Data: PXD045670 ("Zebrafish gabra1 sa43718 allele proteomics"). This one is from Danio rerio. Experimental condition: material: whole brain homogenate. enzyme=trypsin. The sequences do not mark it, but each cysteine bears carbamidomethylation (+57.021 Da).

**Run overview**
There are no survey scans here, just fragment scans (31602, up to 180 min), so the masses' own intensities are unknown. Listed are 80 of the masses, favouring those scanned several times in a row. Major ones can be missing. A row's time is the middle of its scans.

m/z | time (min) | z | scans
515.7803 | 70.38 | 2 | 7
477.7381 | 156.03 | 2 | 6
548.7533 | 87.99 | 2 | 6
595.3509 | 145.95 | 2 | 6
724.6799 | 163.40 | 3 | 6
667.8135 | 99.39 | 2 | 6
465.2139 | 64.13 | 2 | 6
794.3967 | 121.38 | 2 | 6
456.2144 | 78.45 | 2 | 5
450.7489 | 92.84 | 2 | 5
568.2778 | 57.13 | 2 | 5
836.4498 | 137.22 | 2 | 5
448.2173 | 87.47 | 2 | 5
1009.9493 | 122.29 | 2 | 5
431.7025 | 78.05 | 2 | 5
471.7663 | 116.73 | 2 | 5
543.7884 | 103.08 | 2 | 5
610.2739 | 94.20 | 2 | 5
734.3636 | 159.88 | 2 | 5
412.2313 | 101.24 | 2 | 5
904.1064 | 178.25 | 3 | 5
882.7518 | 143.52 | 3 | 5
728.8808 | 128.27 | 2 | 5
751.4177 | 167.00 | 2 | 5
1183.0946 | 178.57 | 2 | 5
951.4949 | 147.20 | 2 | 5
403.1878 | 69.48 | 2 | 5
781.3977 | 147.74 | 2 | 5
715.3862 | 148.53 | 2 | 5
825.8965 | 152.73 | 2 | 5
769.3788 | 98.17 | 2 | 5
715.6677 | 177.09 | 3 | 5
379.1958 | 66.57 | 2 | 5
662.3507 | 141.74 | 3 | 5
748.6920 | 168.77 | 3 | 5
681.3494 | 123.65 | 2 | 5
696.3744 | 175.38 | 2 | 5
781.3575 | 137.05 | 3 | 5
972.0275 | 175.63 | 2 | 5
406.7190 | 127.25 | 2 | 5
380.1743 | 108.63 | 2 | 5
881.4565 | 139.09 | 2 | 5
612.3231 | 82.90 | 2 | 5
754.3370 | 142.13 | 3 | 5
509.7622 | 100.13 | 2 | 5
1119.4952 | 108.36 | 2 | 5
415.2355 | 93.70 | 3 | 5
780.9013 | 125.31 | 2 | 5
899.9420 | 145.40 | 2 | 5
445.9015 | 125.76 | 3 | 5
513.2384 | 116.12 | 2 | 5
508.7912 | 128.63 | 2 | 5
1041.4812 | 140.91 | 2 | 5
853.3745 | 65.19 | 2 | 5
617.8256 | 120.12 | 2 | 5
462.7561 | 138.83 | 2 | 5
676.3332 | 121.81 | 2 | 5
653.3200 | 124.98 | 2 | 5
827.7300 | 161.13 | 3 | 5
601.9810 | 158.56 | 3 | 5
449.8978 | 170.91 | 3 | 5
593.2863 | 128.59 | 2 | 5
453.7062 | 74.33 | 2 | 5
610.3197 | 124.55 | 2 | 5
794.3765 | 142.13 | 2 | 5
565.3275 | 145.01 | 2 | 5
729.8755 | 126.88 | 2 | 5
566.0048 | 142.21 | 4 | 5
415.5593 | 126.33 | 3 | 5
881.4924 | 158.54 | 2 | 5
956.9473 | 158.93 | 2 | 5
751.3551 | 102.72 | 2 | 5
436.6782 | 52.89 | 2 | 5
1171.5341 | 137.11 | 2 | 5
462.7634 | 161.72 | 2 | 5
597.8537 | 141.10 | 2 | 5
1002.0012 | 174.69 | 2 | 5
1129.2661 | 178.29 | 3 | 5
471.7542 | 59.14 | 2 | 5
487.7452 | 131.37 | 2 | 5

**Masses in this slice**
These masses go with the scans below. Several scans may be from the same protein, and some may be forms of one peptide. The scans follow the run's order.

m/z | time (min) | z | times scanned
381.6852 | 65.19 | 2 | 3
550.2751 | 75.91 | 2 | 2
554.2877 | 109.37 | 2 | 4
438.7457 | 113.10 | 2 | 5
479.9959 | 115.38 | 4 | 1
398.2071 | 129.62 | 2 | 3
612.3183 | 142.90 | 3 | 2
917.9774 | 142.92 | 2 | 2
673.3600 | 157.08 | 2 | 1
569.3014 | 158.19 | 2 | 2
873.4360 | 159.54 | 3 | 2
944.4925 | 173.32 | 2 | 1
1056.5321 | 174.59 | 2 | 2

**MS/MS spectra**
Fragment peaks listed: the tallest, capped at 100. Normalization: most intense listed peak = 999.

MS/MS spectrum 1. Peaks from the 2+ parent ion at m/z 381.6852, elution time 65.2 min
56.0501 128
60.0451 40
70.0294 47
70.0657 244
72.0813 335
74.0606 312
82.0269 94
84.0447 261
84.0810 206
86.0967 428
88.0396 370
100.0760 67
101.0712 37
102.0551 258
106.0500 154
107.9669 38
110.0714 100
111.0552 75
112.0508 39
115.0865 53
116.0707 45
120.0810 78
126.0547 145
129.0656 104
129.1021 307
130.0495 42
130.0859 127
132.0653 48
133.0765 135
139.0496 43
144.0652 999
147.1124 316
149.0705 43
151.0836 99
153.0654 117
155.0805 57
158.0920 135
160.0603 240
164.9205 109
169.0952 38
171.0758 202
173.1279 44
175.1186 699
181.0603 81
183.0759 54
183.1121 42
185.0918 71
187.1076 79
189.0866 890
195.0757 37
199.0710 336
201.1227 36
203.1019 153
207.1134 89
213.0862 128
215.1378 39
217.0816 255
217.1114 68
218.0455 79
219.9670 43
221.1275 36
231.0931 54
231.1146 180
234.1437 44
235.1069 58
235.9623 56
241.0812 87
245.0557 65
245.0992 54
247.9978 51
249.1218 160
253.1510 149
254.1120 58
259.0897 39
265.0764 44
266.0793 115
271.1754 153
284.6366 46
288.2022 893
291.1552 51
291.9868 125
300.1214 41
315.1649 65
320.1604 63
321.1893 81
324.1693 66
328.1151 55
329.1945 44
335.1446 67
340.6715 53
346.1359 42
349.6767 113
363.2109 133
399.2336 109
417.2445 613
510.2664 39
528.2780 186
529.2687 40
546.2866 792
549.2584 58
Candidate peptides:
1. TDTNPSK - medium, 65%
Source protein: Tyrosine-protein kinase BAZ1B (baz1b, A2BIL7), if the peptide is right
Fragment annotation: 60.05 = imm(S) | 70.07 = imm(P) | 74.06 = a1 | 84.08 = imm(K-NH3) | 88.04 = imm(D) | 129.10 = y1-H2O | 130.09 = y1-NH3 | 147.11 = y1 | 189.09 = a2 | 199.07 = b2-H2O | 217.08 = b2 | 234.14 = y2 | 300.12 = b3-H2O | 528.28 = y5-H2O | 529.27 = y5-NH3 | 546.29 = y5

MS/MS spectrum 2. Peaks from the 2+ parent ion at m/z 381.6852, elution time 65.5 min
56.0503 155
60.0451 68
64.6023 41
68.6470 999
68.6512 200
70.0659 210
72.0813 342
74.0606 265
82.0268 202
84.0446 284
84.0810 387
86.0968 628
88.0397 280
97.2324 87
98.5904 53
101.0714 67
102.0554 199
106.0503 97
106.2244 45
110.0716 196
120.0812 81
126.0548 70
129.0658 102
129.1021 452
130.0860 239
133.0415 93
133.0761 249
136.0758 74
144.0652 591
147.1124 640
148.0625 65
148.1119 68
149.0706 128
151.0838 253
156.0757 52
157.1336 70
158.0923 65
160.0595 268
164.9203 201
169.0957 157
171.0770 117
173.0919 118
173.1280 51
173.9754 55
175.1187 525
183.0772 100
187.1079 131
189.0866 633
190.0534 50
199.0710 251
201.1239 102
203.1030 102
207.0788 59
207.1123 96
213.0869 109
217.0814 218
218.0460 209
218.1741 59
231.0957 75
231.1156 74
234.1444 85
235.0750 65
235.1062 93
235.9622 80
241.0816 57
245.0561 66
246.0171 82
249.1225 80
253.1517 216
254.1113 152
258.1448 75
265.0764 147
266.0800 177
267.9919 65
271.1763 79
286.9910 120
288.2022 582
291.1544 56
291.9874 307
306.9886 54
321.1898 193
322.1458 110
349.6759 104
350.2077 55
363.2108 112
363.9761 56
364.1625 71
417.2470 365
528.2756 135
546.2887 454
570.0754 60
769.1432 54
Candidate peptides:
1. TDTNPSK - medium, 75%
Source protein: Tyrosine-protein kinase BAZ1B (baz1b, A2BIL7), if the peptide is right
Fragment annotation: 60.05 = imm(S) | 70.07 = imm(P) | 74.06 = a1 | 84.08 = imm(K-NH3) | 88.04 = imm(D) | 129.10 = y1-H2O | 130.09 = y1-NH3 | 147.11 = y1 | 189.09 = a2 | 199.07 = b2-H2O | 217.08 = b2 | 234.14 = y2 | 528.28 = y5-H2O | 546.29 = y5

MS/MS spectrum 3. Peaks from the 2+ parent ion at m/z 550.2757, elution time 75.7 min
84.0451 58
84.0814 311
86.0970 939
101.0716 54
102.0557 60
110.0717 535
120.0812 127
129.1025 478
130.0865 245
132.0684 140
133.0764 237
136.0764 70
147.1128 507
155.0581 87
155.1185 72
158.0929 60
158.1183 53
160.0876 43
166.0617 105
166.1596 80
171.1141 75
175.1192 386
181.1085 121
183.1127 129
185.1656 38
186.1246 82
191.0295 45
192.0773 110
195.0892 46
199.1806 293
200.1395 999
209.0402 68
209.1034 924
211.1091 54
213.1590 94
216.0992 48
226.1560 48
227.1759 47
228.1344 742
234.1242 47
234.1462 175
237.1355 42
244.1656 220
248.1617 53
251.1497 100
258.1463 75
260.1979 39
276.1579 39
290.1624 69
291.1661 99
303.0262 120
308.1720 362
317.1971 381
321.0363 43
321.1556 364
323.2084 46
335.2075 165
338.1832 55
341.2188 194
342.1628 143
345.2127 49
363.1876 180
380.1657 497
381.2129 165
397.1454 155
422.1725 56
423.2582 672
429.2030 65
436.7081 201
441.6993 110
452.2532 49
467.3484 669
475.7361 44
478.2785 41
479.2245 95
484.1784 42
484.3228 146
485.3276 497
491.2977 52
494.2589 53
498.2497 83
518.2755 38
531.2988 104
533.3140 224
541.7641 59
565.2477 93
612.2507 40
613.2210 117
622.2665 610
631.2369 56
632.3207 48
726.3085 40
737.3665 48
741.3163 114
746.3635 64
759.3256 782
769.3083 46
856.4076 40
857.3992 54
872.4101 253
Candidate peptides:
1. NLIHGSDSEK - fairly high, 90%
Source protein: Nucleoside diphosphate kinase (nme2b.2, Q7SXL4)
Fragment annotation: 84.05 = imm(E-H2O) | 84.08 = imm(K-NH3) | 86.10 = imm(L/I) | 102.06 = imm(E) | 110.07 = imm(H) | 129.10 = y1-H2O | 130.09 = y1-NH3 | 147.11 = y1 | 195.09 = int HG | 199.18 = int LI-CO | 200.14 = a2 | 211.11 = b2-NH3 | 227.18 = int LI | 228.13 = b2 | 251.15 = int IH | 258.15 = y2-H2O | 276.16 = y2 | 308.17 = int IHG | 323.21 = b3-H2O | 341.22 = b3 | 363.19 = y3 | 380.17 = y7^2 | 397.15 = int HGSD | 436.71 = y8^2 | 478.28 = b4 | 518.28 = b5-NH3 | 541.76 = prec-NH3^2 | 565.25 = y5 | 622.27 = y6 | 737.37 = b7 | 741.32 = y7-H2O | 759.33 = y7 | 872.41 = y8

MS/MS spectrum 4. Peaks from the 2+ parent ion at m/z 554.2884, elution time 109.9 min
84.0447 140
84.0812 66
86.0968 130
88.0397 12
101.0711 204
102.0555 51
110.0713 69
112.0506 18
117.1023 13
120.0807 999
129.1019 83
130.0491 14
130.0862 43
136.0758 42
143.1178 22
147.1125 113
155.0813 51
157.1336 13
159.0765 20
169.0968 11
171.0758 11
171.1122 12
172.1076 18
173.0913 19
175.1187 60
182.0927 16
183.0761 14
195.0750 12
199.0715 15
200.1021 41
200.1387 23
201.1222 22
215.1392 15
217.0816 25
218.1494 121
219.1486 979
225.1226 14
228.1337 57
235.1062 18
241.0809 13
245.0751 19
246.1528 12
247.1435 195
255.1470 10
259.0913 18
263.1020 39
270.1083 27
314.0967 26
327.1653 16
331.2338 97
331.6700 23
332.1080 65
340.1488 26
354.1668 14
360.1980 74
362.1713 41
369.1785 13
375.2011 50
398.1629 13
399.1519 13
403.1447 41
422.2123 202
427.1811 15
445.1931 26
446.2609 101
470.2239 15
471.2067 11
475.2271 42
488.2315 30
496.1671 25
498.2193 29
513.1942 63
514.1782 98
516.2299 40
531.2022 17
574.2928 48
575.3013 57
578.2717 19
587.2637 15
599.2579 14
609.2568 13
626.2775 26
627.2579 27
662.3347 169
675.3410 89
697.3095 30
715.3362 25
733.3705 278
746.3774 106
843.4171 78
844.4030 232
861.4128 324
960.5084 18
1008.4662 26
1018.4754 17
Candidate peptides:
1. FVQASEDLAK - high, 99%
Source protein: Nucleoside diphosphate kinase (nme2b.2, Q7SXL4)
Fragment annotation: 84.04 = imm(E-H2O) | 84.08 = imm(K-NH3) | 86.10 = imm(L/I) | 88.04 = imm(D) | 101.07 = imm(Q) | 102.06 = imm(E) | 120.08 = imm(F) | 129.10 = y1-H2O | 130.09 = y1-NH3 | 147.11 = y1 | 159.08 = int AS | 172.11 = int QA-CO | 199.07 = int SE-H2O | 200.10 = int QA | 200.14 = y2-H2O | 201.12 = y2-NH3 | 217.08 = int SE | 218.15 = y2 | 219.15 = a2 | 228.13 = int VQ | 245.08 = int ED | 247.14 = b2 | 314.10 = int SED-H2O | 331.23 = y3 | 331.67 = y6^2 | 332.11 = int SED | 375.20 = b3 | 403.14 = int ASED | 422.21 = y8-H2O^2 | 445.19 = int SEDL | 446.26 = y4 | 575.30 = y5 | 662.33 = y6 | 733.37 = y7 | 843.42 = y8-H2O | 844.40 = y8-NH3 | 960.51 = y9
Probable second peptide in the scan: VFDATVDNAR (2+, m/z 554.27): 175.12 = y1 | 360.20 = y3 | 362.17 = b3 | 475.23 = y4 | 574.29 = y5 | 675.34 = y6 | 746.38 = y7 | 1008.47 = y9

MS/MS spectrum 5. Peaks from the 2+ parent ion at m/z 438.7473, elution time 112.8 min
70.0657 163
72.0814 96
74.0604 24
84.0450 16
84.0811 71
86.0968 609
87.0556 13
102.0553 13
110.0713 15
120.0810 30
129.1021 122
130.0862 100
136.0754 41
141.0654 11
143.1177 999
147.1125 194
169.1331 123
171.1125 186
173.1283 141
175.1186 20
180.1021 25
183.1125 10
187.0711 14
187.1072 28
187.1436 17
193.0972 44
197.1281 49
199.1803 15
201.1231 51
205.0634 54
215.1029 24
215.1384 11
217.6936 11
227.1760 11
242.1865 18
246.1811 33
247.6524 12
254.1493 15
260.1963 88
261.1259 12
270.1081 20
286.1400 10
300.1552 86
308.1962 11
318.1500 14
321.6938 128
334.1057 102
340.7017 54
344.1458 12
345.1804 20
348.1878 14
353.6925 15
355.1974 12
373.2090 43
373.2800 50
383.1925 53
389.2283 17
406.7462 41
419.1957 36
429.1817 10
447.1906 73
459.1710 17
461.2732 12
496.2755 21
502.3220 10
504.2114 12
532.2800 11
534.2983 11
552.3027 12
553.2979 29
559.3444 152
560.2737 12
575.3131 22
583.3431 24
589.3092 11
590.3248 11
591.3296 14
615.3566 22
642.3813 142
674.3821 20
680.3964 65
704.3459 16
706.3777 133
Candidate peptides:
1. GLM(ox)GEIIK - high, 99%
Source protein: Nucleoside diphosphate kinase (nme2b.2, Q7SXL4)
Fragment annotation: 84.05 = imm(E-H2O) | 84.08 = imm(K-NH3) | 86.10 = imm(L/I) | 102.06 = imm(E) | 129.10 = y1-H2O | 130.09 = y1-NH3 | 143.12 = a2 | 147.11 = y1 | 171.11 = b2 | 187.07 = int GE | 199.18 = int II-CO | 205.06 = int M(ox)G | 227.18 = int II | 242.19 = y2-H2O | 254.15 = b3-CH4SO | 260.20 = y2 | 261.13 = int LM(ox) | 300.16 = int GEI | 318.15 = b3 | 321.69 = y6-CH4SO^2 | 334.11 = int M(ox)GE | 345.18 = y6-NH3^2 | 353.69 = y6^2 | 373.28 = y3 | 406.75 = prec-CH4SO^2 | 447.19 = int LM(ox)GE | 502.32 = y4 | 504.21 = b5 | 553.30 = b6-CH4SO | 559.34 = y5 | 642.38 = y6-CH4SO | 706.38 = y6

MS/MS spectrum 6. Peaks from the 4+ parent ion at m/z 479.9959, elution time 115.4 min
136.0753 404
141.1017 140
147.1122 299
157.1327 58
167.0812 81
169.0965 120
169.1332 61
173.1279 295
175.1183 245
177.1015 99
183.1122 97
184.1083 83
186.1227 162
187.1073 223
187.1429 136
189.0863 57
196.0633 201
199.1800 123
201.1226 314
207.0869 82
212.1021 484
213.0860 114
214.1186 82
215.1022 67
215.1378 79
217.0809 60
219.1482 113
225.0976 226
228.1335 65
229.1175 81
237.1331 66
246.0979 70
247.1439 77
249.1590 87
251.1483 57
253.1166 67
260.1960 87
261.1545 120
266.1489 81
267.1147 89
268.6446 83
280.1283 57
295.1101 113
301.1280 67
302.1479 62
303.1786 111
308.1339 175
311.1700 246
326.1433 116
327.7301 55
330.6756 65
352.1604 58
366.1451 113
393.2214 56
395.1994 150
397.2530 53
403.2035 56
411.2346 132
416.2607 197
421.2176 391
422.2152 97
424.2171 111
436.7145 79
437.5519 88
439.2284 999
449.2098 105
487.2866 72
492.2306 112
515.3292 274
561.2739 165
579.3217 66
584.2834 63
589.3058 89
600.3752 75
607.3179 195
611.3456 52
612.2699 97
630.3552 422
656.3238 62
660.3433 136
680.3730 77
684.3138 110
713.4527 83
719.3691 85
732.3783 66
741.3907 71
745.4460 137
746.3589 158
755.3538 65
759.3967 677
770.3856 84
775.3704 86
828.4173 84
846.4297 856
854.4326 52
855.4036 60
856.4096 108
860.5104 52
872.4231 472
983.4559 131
Candidate peptides:
1. HSTIPAPNVQPDVHYNK - high, 99%
Source protein: aldehyde dehydrogenase (NAD(+)) (aldh2.2, Q6TH48)
Fragment annotation: 136.08 = imm(Y) | 147.11 = y1 | 207.09 = b2-H2O | 225.10 = b2 | 261.15 = y2 | 266.15 = int PAP | 268.64 = b5^2 | 308.13 = b3-H2O | 311.17 = int PNV | 326.14 = b3 | 330.68 = y5^2 | 352.16 = int DVH | 411.23 = a4 | 421.22 = b4-H2O | 424.22 = y3 | 436.71 = y7^2 | 437.55 = y11^3 | 439.23 = b4 | 449.21 = int PDVH | 492.23 = y8-NH3^2 | 561.27 = y4 | 579.32 = a6 | 589.31 = b6-H2O | 607.32 = b6 | 660.34 = y5 | 775.37 = y6 | 855.40 = y7-NH3 | 872.42 = y7 | 983.46 = y8-NH3

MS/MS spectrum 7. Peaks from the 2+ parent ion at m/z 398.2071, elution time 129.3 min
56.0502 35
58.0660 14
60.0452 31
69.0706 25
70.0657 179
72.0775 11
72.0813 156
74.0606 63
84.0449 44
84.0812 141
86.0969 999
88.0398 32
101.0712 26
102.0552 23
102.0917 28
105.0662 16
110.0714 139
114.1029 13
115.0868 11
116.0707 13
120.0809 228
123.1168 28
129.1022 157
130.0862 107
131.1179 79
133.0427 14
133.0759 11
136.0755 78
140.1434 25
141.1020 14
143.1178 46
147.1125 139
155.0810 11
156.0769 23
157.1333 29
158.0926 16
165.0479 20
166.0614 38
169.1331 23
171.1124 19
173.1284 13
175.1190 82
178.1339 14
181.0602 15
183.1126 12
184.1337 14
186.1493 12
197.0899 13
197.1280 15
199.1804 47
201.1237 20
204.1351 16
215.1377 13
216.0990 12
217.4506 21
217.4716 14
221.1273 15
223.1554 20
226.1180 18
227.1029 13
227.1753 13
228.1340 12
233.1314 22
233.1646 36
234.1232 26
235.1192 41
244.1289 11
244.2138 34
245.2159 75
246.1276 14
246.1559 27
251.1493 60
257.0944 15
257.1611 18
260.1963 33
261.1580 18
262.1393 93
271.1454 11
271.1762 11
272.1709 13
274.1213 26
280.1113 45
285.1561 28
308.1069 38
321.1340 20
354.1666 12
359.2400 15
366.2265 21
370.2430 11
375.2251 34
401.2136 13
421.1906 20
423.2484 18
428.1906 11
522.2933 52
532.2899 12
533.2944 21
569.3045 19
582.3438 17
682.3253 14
Candidate peptides: none found

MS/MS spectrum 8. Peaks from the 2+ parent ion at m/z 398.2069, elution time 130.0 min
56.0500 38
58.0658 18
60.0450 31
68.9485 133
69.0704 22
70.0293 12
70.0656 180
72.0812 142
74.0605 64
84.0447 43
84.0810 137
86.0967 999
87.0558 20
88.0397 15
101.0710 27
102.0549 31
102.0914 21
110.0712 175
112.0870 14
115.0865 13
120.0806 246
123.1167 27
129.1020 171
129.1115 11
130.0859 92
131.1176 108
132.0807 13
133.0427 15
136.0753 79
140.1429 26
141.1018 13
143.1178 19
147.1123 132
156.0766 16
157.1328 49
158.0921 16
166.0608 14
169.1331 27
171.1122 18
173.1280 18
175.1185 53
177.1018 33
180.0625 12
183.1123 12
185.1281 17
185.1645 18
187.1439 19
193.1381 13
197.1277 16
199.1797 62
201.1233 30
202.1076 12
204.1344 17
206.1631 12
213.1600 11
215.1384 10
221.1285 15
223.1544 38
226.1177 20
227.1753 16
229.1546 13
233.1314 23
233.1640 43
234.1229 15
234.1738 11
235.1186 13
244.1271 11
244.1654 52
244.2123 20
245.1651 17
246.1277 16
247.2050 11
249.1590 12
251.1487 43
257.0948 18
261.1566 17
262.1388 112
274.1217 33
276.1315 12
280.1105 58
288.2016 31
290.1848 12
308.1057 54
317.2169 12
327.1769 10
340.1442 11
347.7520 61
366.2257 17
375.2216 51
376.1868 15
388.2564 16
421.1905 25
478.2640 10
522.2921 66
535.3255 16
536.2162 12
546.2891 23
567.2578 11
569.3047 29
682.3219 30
Candidate peptides: unassigned

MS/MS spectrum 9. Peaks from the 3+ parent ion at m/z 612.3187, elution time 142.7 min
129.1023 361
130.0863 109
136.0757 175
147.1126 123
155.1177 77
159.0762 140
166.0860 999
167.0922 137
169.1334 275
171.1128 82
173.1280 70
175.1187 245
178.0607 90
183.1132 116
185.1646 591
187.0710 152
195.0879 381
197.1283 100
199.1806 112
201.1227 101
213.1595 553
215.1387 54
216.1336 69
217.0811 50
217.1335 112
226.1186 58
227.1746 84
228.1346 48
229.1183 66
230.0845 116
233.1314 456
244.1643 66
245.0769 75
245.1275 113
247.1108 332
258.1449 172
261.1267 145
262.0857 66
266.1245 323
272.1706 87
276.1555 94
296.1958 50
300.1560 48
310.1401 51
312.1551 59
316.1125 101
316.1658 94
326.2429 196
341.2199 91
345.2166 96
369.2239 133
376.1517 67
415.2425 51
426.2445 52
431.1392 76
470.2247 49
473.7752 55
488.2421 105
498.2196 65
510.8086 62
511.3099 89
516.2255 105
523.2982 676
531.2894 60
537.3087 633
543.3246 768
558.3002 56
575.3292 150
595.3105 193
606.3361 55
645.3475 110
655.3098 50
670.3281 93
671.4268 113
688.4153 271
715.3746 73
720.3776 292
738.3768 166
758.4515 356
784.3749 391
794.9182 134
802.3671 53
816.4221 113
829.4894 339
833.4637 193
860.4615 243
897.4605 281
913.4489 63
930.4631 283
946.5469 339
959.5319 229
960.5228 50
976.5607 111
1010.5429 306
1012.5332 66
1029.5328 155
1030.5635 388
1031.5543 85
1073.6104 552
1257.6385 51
Candidate peptides:
1. VM(ox)LGETDPFASKPGTIR - high, 99%
Source protein: Nucleoside diphosphate kinase (nme2b.2, Q7SXL4)
Fragment annotation: 175.12 = y1 | 183.11 = b2-CH4SO | 247.11 = b2 | 296.20 = b3-CH4SO | 300.16 = int LGE | 316.17 = int PFA | 531.29 = int PFASK | 537.31 = y10^2 | 543.32 = y5 | 645.35 = y12^2 | 738.38 = y14^2 | 758.45 = y7 | 794.92 = y15^2 | 829.49 = y8 | 959.53 = y9-NH3 | 976.56 = y9 | 1073.61 = y10

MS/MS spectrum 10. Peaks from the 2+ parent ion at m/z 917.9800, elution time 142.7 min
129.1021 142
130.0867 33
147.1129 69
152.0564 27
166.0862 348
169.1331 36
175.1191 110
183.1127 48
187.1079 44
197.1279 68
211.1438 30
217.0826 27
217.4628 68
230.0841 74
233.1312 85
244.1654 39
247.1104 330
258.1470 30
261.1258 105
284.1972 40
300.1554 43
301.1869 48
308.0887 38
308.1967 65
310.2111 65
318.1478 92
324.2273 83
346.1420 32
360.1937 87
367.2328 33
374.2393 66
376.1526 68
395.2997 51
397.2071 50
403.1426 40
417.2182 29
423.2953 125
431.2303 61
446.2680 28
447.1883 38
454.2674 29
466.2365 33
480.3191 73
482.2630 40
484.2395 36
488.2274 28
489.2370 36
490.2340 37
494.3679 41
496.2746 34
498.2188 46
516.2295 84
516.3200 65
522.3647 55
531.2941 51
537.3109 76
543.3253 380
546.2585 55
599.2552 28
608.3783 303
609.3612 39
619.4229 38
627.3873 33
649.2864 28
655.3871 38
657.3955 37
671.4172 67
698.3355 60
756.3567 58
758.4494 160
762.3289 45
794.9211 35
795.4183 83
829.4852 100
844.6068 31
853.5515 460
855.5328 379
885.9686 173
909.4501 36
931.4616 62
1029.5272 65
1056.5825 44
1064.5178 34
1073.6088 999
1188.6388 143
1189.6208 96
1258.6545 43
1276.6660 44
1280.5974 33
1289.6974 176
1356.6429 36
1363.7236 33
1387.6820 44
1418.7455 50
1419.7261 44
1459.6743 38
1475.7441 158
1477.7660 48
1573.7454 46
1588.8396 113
Same neutral mass as scan 9, in a different charge state and at about the same time. Recurring here: that scan's b2, y1, y5, y7, y8, y10, y10^2 and y15^2.
Candidate peptides:
1. VM(ox)LGETDPFASKPGTIR - fairly high, 90%
Source protein: Nucleoside diphosphate kinase (nme2b.2, Q7SXL4)
Fragment annotation: 175.12 = y1 | 183.11 = b2-CH4SO | 247.11 = b2 | 300.16 = int LGE | 318.15 = int M(ox)LG | 360.19 = b3 | 403.14 = int GETD | 417.22 = b4 | 446.27 = y4 | 447.19 = int M(ox)LGE | 482.26 = b5-CH4SO | 531.29 = int PFASK | 537.31 = y10^2 | 543.33 = y5 | 546.26 = b5 | 671.42 = y6 | 698.34 = b7-CH4SO | 758.45 = y7 | 762.33 = b7 | 794.92 = y15^2 | 829.49 = y8 | 885.97 = prec-CH4SO^2 | 909.45 = prec-NH3^2 | 1056.58 = y10-NH3 | 1073.61 = y10 | 1188.64 = y11 | 1289.70 = y12 | 1418.75 = y13 | 1475.74 = y14 | 1588.84 = y15

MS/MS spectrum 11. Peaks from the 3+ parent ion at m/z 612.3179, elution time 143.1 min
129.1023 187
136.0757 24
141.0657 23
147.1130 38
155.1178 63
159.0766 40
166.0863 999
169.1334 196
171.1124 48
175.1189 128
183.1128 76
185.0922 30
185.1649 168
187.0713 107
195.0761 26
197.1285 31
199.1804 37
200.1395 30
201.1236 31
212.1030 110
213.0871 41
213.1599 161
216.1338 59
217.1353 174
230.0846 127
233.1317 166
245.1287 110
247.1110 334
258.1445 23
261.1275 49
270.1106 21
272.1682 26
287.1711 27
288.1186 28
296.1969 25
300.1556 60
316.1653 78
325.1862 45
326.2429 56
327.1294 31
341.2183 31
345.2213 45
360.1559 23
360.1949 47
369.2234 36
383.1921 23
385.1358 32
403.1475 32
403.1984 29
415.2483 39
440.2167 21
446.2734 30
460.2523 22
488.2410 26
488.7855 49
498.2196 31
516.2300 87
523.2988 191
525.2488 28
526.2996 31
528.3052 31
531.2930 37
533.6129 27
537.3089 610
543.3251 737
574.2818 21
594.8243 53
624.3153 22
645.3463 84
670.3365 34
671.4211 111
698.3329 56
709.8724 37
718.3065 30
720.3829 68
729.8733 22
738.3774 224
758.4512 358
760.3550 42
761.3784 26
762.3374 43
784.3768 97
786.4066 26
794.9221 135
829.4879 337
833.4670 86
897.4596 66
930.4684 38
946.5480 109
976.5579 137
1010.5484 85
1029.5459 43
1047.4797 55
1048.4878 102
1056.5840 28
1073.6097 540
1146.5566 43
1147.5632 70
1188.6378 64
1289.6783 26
Same precursor as scan 9 and at about the same time. Shared peaks include that scan's y7, y8, y9, y10, y10^2, y12^2, y14^2 and y15^2.
Candidate peptides:
1. VM(ox)LGETDPFASKPGTIR - high, 99%
Source protein: Nucleoside diphosphate kinase (nme2b.2, Q7SXL4)
Fragment annotation: 141.07 = int AS-H2O | 159.08 = int AS | 171.11 = int LG | 175.12 = y1 | 183.11 = b2-CH4SO | 185.09 = int DP-CO | 187.07 = int GE | 213.09 = int DP | 216.13 = int SK | 217.14 = int PF-CO | 233.13 = int M(ox)L-CO | 245.13 = int PF | 247.11 = b2 | 261.13 = int M(ox)L | 270.11 = int GET-H2O | 272.17 = y5^2 | 287.17 = int ASK | 288.12 = int GET | 296.20 = b3-CH4SO | 300.16 = int LGE | 316.17 = int PFA | 360.16 = int DPF | 360.19 = b3 | 403.15 = int GETD | 403.20 = int PFAS | 415.25 = y8^2 | 446.27 = y4 | 488.79 = y9^2 | 526.30 = y5-NH3 | 528.31 = y10-H2O^2 | 531.29 = int PFASK | 537.31 = y10^2 | 543.33 = y5 | 594.82 = y11^2 | 645.35 = y12^2 | 671.42 = y6 | 698.33 = b7-CH4SO | 709.87 = y13^2 | 738.38 = y14^2 | 758.45 = y7 | 762.34 = b7 | 786.41 = y15-NH3^2 | 794.92 = y15^2 | 829.49 = y8 | 976.56 = y9 | 1056.58 = y10-NH3 | 1073.61 = y10 | 1188.64 = y11 | 1289.68 = y12

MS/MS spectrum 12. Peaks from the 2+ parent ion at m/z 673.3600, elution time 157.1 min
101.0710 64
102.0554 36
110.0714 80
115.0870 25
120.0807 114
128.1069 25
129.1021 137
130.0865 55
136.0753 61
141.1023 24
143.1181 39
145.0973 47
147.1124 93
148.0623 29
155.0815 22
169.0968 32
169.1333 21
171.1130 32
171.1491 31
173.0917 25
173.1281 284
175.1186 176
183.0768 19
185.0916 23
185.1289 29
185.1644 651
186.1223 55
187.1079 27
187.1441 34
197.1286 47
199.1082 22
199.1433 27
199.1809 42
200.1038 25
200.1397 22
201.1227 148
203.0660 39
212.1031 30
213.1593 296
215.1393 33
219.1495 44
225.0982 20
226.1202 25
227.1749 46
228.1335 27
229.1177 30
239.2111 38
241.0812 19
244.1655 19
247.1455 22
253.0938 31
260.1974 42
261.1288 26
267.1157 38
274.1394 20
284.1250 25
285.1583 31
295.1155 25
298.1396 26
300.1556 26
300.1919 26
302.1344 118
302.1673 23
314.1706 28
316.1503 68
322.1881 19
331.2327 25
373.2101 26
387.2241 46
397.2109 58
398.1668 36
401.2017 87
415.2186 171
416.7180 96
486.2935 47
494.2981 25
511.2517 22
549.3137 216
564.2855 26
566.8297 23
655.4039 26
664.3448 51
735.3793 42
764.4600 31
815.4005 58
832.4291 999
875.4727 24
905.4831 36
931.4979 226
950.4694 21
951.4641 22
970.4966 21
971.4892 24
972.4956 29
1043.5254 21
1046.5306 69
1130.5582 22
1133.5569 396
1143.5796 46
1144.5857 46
Candidate peptides:
1. VISDVPADNLFR - high, 99%
Source protein: Tyrosine-protein kinase BAZ1B (baz1b, A2BIL7)
Fragment annotation: 120.08 = imm(F) | 141.10 = int PA-CO | 169.10 = int PA | 169.13 = int VP-CO | 173.13 = int IS-CO | 175.12 = y1 | 185.16 = a2 | 197.13 = int VP | 200.14 = int NL-CO | 201.12 = int IS | 203.07 = int SD | 213.16 = b2 | 228.13 = int NL | 284.13 = int PAD | 298.14 = int ISD-H2O | 300.19 = b3 | 302.13 = int SDV | 316.15 = int ISD | 322.19 = y2 | 387.22 = a4 | 397.21 = b4-H2O | 398.17 = int PADN | 415.22 = b4 | 416.72 = y7^2 | 511.25 = int PADNL | 549.31 = y4 | 664.34 = y5 | 735.38 = y6 | 815.40 = y7-NH3 | 832.43 = y7 | 931.50 = y8 | 1046.53 = y9 | 1133.56 = y10

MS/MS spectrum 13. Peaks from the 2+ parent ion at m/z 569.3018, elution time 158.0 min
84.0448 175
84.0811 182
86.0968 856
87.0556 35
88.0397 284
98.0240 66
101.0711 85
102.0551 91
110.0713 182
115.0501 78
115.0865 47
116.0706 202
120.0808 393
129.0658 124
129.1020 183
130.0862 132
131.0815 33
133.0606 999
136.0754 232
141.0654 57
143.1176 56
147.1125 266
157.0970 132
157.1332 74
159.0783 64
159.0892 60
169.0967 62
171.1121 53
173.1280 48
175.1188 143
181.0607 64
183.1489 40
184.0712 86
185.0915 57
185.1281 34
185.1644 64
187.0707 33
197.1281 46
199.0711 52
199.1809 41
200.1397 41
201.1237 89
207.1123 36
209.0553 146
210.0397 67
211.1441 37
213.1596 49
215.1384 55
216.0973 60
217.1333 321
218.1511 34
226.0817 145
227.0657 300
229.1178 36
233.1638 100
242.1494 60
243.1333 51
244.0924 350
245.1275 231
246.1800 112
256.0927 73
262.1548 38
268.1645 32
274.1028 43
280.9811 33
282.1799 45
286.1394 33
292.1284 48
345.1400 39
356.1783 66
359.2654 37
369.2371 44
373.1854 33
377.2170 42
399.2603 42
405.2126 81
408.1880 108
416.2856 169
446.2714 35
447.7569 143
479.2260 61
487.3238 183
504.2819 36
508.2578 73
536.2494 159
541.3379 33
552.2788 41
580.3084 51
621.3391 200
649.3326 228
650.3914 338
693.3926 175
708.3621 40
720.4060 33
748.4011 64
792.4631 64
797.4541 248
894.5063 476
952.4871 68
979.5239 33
Candidate peptides:
1. DQPFYAGLVK - high, 99%
Source protein: Nucleoside diphosphate kinase (nme2b.2, Q7SXL4)
Fragment annotation: 84.04 = imm(Q-NH3) | 84.08 = imm(K-NH3) | 86.10 = imm(L/I) | 88.04 = a1 | 101.07 = imm(Q) | 120.08 = imm(F) | 129.10 = y1-H2O | 130.09 = y1-NH3 | 136.08 = imm(Y) | 147.11 = y1 | 216.10 = a2 | 226.08 = b2-H2O | 227.07 = b2-NH3 | 242.15 = int AGL | 244.09 = b2 | 246.18 = y2 | 292.13 = int YAG | 359.27 = y3 | 373.19 = int QPF | 399.26 = y4-NH3 | 405.21 = int YAGL | 408.19 = int PFY | 416.29 = y4 | 447.76 = y8^2 | 479.23 = int PFYA | 487.32 = y5 | 536.25 = int QPFY | 649.33 = int PFYAGL | 650.39 = y6 | 797.45 = y7 | 894.51 = y8

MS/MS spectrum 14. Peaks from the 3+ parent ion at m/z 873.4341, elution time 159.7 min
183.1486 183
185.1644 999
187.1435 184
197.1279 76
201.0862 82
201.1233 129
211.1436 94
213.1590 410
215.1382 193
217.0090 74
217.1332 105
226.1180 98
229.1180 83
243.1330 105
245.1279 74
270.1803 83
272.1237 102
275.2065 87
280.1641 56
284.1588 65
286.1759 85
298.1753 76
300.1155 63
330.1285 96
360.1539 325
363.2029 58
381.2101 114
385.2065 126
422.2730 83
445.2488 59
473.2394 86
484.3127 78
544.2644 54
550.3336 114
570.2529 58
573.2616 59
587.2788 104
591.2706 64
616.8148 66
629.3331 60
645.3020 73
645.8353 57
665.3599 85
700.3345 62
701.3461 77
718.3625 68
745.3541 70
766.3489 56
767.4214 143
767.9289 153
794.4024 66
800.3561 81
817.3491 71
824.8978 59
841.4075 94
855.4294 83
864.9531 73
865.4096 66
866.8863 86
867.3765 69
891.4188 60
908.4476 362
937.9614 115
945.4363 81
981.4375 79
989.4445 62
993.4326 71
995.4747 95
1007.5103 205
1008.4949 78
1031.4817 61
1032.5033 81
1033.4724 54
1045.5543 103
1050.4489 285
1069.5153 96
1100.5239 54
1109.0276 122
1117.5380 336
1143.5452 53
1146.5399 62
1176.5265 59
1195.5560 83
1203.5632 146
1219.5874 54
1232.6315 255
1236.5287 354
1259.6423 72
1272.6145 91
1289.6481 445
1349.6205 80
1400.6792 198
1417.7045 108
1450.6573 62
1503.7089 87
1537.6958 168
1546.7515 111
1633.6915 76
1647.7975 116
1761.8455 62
Candidate peptides:
1. IVGDPFDLNTEQGPQVNEDQFKK - high, 99%
Source protein: aldehyde dehydrogenase (NAD(+)) (aldh2.2, Q6TH48)
Fragment annotation: 185.16 = a2 | 201.12 = int DL-CO | 213.16 = b2 | 217.13 = int PF-CO | 226.12 = int PQ | 229.12 = int DL | 245.13 = int PF | 270.18 = b3 | 272.12 = int VGD | 275.21 = y2 | 360.15 = int DPF | 385.21 = b4 | 422.27 = y3 | 473.24 = int PFDL | 550.33 = y4 | 587.28 = int PFDLN | 616.81 = y10^2 | 629.33 = b6 | 665.36 = y5 | 794.40 = y6 | 891.42 = y7-NH3 | 908.45 = y7 | 937.96 = y16^2 | 995.47 = y17^2 | 1007.51 = y8 | 1109.03 = y19-NH3^2 | 1117.54 = y19^2 | 1203.56 = y21^2 | 1232.63 = y10 | 1272.61 = y11-NH3 | 1289.65 = y11 | 1400.68 = y12-NH3 | 1417.70 = y12 | 1546.75 = y13 | 1647.80 = y14 | 1761.85 = y15

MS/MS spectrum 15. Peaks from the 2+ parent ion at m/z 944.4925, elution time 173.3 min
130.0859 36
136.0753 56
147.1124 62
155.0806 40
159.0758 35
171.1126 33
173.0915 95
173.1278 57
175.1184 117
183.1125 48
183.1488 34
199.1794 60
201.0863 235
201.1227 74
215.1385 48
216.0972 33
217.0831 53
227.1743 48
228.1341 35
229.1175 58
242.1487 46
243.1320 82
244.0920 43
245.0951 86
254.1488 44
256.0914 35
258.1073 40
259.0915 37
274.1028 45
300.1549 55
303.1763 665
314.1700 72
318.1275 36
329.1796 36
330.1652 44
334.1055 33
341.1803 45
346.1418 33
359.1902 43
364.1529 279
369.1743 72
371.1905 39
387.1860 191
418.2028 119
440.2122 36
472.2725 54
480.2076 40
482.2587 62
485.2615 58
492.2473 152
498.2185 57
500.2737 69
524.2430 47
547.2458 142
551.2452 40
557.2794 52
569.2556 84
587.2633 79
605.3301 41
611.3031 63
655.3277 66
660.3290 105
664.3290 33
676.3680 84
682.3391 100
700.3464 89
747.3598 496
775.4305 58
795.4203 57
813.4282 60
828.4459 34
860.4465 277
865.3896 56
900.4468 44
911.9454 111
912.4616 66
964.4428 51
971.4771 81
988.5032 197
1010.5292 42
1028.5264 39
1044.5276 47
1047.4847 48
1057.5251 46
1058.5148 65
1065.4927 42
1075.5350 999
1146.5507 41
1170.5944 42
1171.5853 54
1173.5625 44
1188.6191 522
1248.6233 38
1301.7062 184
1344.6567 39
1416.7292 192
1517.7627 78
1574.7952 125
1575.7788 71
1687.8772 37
Candidate peptides:
1. SIELPCIASGYPNPTIR - low, 40%
2. IDRLETLCRALQDER - very low, 5%
Source protein: Cell adhesion molecule DSCAML1 isoform X1 (dscaml1, A0A8M2B4A1), if the peptide is right
Fragment annotation under the best match: 136.08 = imm(Y) | 173.13 = a2 | 175.12 = y1 | 183.11 = b2-H2O | 201.12 = b2 | 216.10 = int ASG | 329.18 = int IASG | 330.17 = b3 | 700.35 = b6 | 795.42 = b7-H2O | 813.43 = b7 | 860.45 = y7 | 900.45 = y8-NH3 | 971.48 = b9 | 1028.53 = b10 | 1057.53 = y10-H2O | 1058.51 = y10-NH3 | 1075.54 = y10 | 1173.56 = b11-H2O | 1188.62 = y11 | 1687.88 = y15

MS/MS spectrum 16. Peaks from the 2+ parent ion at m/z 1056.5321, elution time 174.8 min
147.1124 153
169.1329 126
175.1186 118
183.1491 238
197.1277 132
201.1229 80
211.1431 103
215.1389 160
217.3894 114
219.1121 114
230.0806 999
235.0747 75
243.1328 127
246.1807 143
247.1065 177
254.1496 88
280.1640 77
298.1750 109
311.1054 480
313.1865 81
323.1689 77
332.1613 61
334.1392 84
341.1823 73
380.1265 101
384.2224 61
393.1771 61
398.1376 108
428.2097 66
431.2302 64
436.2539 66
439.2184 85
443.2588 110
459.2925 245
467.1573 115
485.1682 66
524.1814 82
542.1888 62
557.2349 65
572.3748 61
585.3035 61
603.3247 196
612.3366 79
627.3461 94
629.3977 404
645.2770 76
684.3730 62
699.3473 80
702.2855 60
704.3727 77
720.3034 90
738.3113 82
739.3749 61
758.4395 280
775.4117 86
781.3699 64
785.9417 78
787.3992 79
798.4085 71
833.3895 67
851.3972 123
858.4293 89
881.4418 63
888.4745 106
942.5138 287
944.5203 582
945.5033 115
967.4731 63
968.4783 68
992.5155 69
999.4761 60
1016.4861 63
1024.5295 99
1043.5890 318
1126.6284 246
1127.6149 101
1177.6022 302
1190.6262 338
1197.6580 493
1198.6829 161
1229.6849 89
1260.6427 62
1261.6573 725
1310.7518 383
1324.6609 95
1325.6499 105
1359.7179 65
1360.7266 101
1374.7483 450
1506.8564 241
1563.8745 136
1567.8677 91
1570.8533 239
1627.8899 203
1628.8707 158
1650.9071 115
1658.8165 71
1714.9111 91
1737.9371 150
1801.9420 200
Candidate peptides:
1. YM(ox)SSGPVLAM(ox)VWEGLNVVK - high, 99%
Source protein: a variant or close relative of Nucleoside diphosphate kinase (nme2b.2, Q7SXL4)
Fragment annotation: 147.11 = y1 | 246.18 = y2 | 247.11 = b2-CH4SO | 254.15 = int GPV | 311.11 = b2 | 313.19 = int NVV | 332.16 = int LAM(ox) | 334.14 = b3-CH4SO | 341.18 = int SGPV | 380.13 = b3-H2O | 384.22 = int GLNV | 398.14 = b3 | 431.23 = int VLAM(ox) | 459.29 = y4 | 467.16 = b4-H2O | 485.17 = b4 | 524.18 = b5-H2O | 542.19 = b5 | 572.37 = y5 | 629.40 = y6 | 720.30 = b7-H2O | 738.31 = b7 | 758.44 = y7 | 785.94 = y14^2 | 787.40 = b8-CH4SO | 833.39 = b8-H2O | 851.40 = b8 | 858.43 = b9-CH4SO | 944.52 = y8 | 1024.53 = prec-CH4SO^2 | 1043.59 = y9 | 1126.63 = y10-CH4SO | 1190.63 = y10 | 1197.66 = y11-CH4SO | 1261.66 = y11 | 1310.75 = y12-CH4SO | 1374.75 = y12 | 1506.86 = y14-CH4SO | 1570.85 = y14 | 1627.89 = y15 | 1714.91 = y16 | 1801.94 = y17

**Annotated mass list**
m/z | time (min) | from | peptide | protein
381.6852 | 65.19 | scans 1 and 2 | TDTNPSK (uncertain) | baz1b, if the peptide is right
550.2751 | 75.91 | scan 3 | NLIHGSDSEK | nme2b.2
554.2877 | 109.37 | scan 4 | FVQASEDLAK | nme2b.2
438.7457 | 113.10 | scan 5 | GLM(ox)GEIIK | nme2b.2
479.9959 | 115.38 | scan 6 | HSTIPAPNVQPDVHYNK | aldh2.2
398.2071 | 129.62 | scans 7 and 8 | unknown | -
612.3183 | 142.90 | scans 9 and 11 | VM(ox)LGETDPFASKPGTIR | nme2b.2
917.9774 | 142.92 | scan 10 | VM(ox)LGETDPFASKPGTIR | nme2b.2
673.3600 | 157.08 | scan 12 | VISDVPADNLFR | baz1b
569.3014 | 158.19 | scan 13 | DQPFYAGLVK | nme2b.2
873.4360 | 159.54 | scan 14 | IVGDPFDLNTEQGPQVNEDQFKK | aldh2.2
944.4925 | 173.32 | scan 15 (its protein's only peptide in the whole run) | SIELPCIASGYPNPTIR (only a guess) | dscaml1, if the peptide is right (rests on one peptide)
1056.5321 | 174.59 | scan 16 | YM(ox)SSGPVLAM(ox)VWEGLNVVK | a variant or close relative of nme2b.2

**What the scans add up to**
- Scans 3, 4, 5, 9, 10, 11, 13 and 16: 6 peptides of Nucleoside diphosphate kinase (nme2b.2, Q7SXL4) or of its close relatives.
- Scans 6 and 14: 2 peptides of aldehyde dehydrogenase (NAD(+)) (aldh2.2, Q6TH48). These scans cover residues 21-37 and 346-368 of its 516 residues.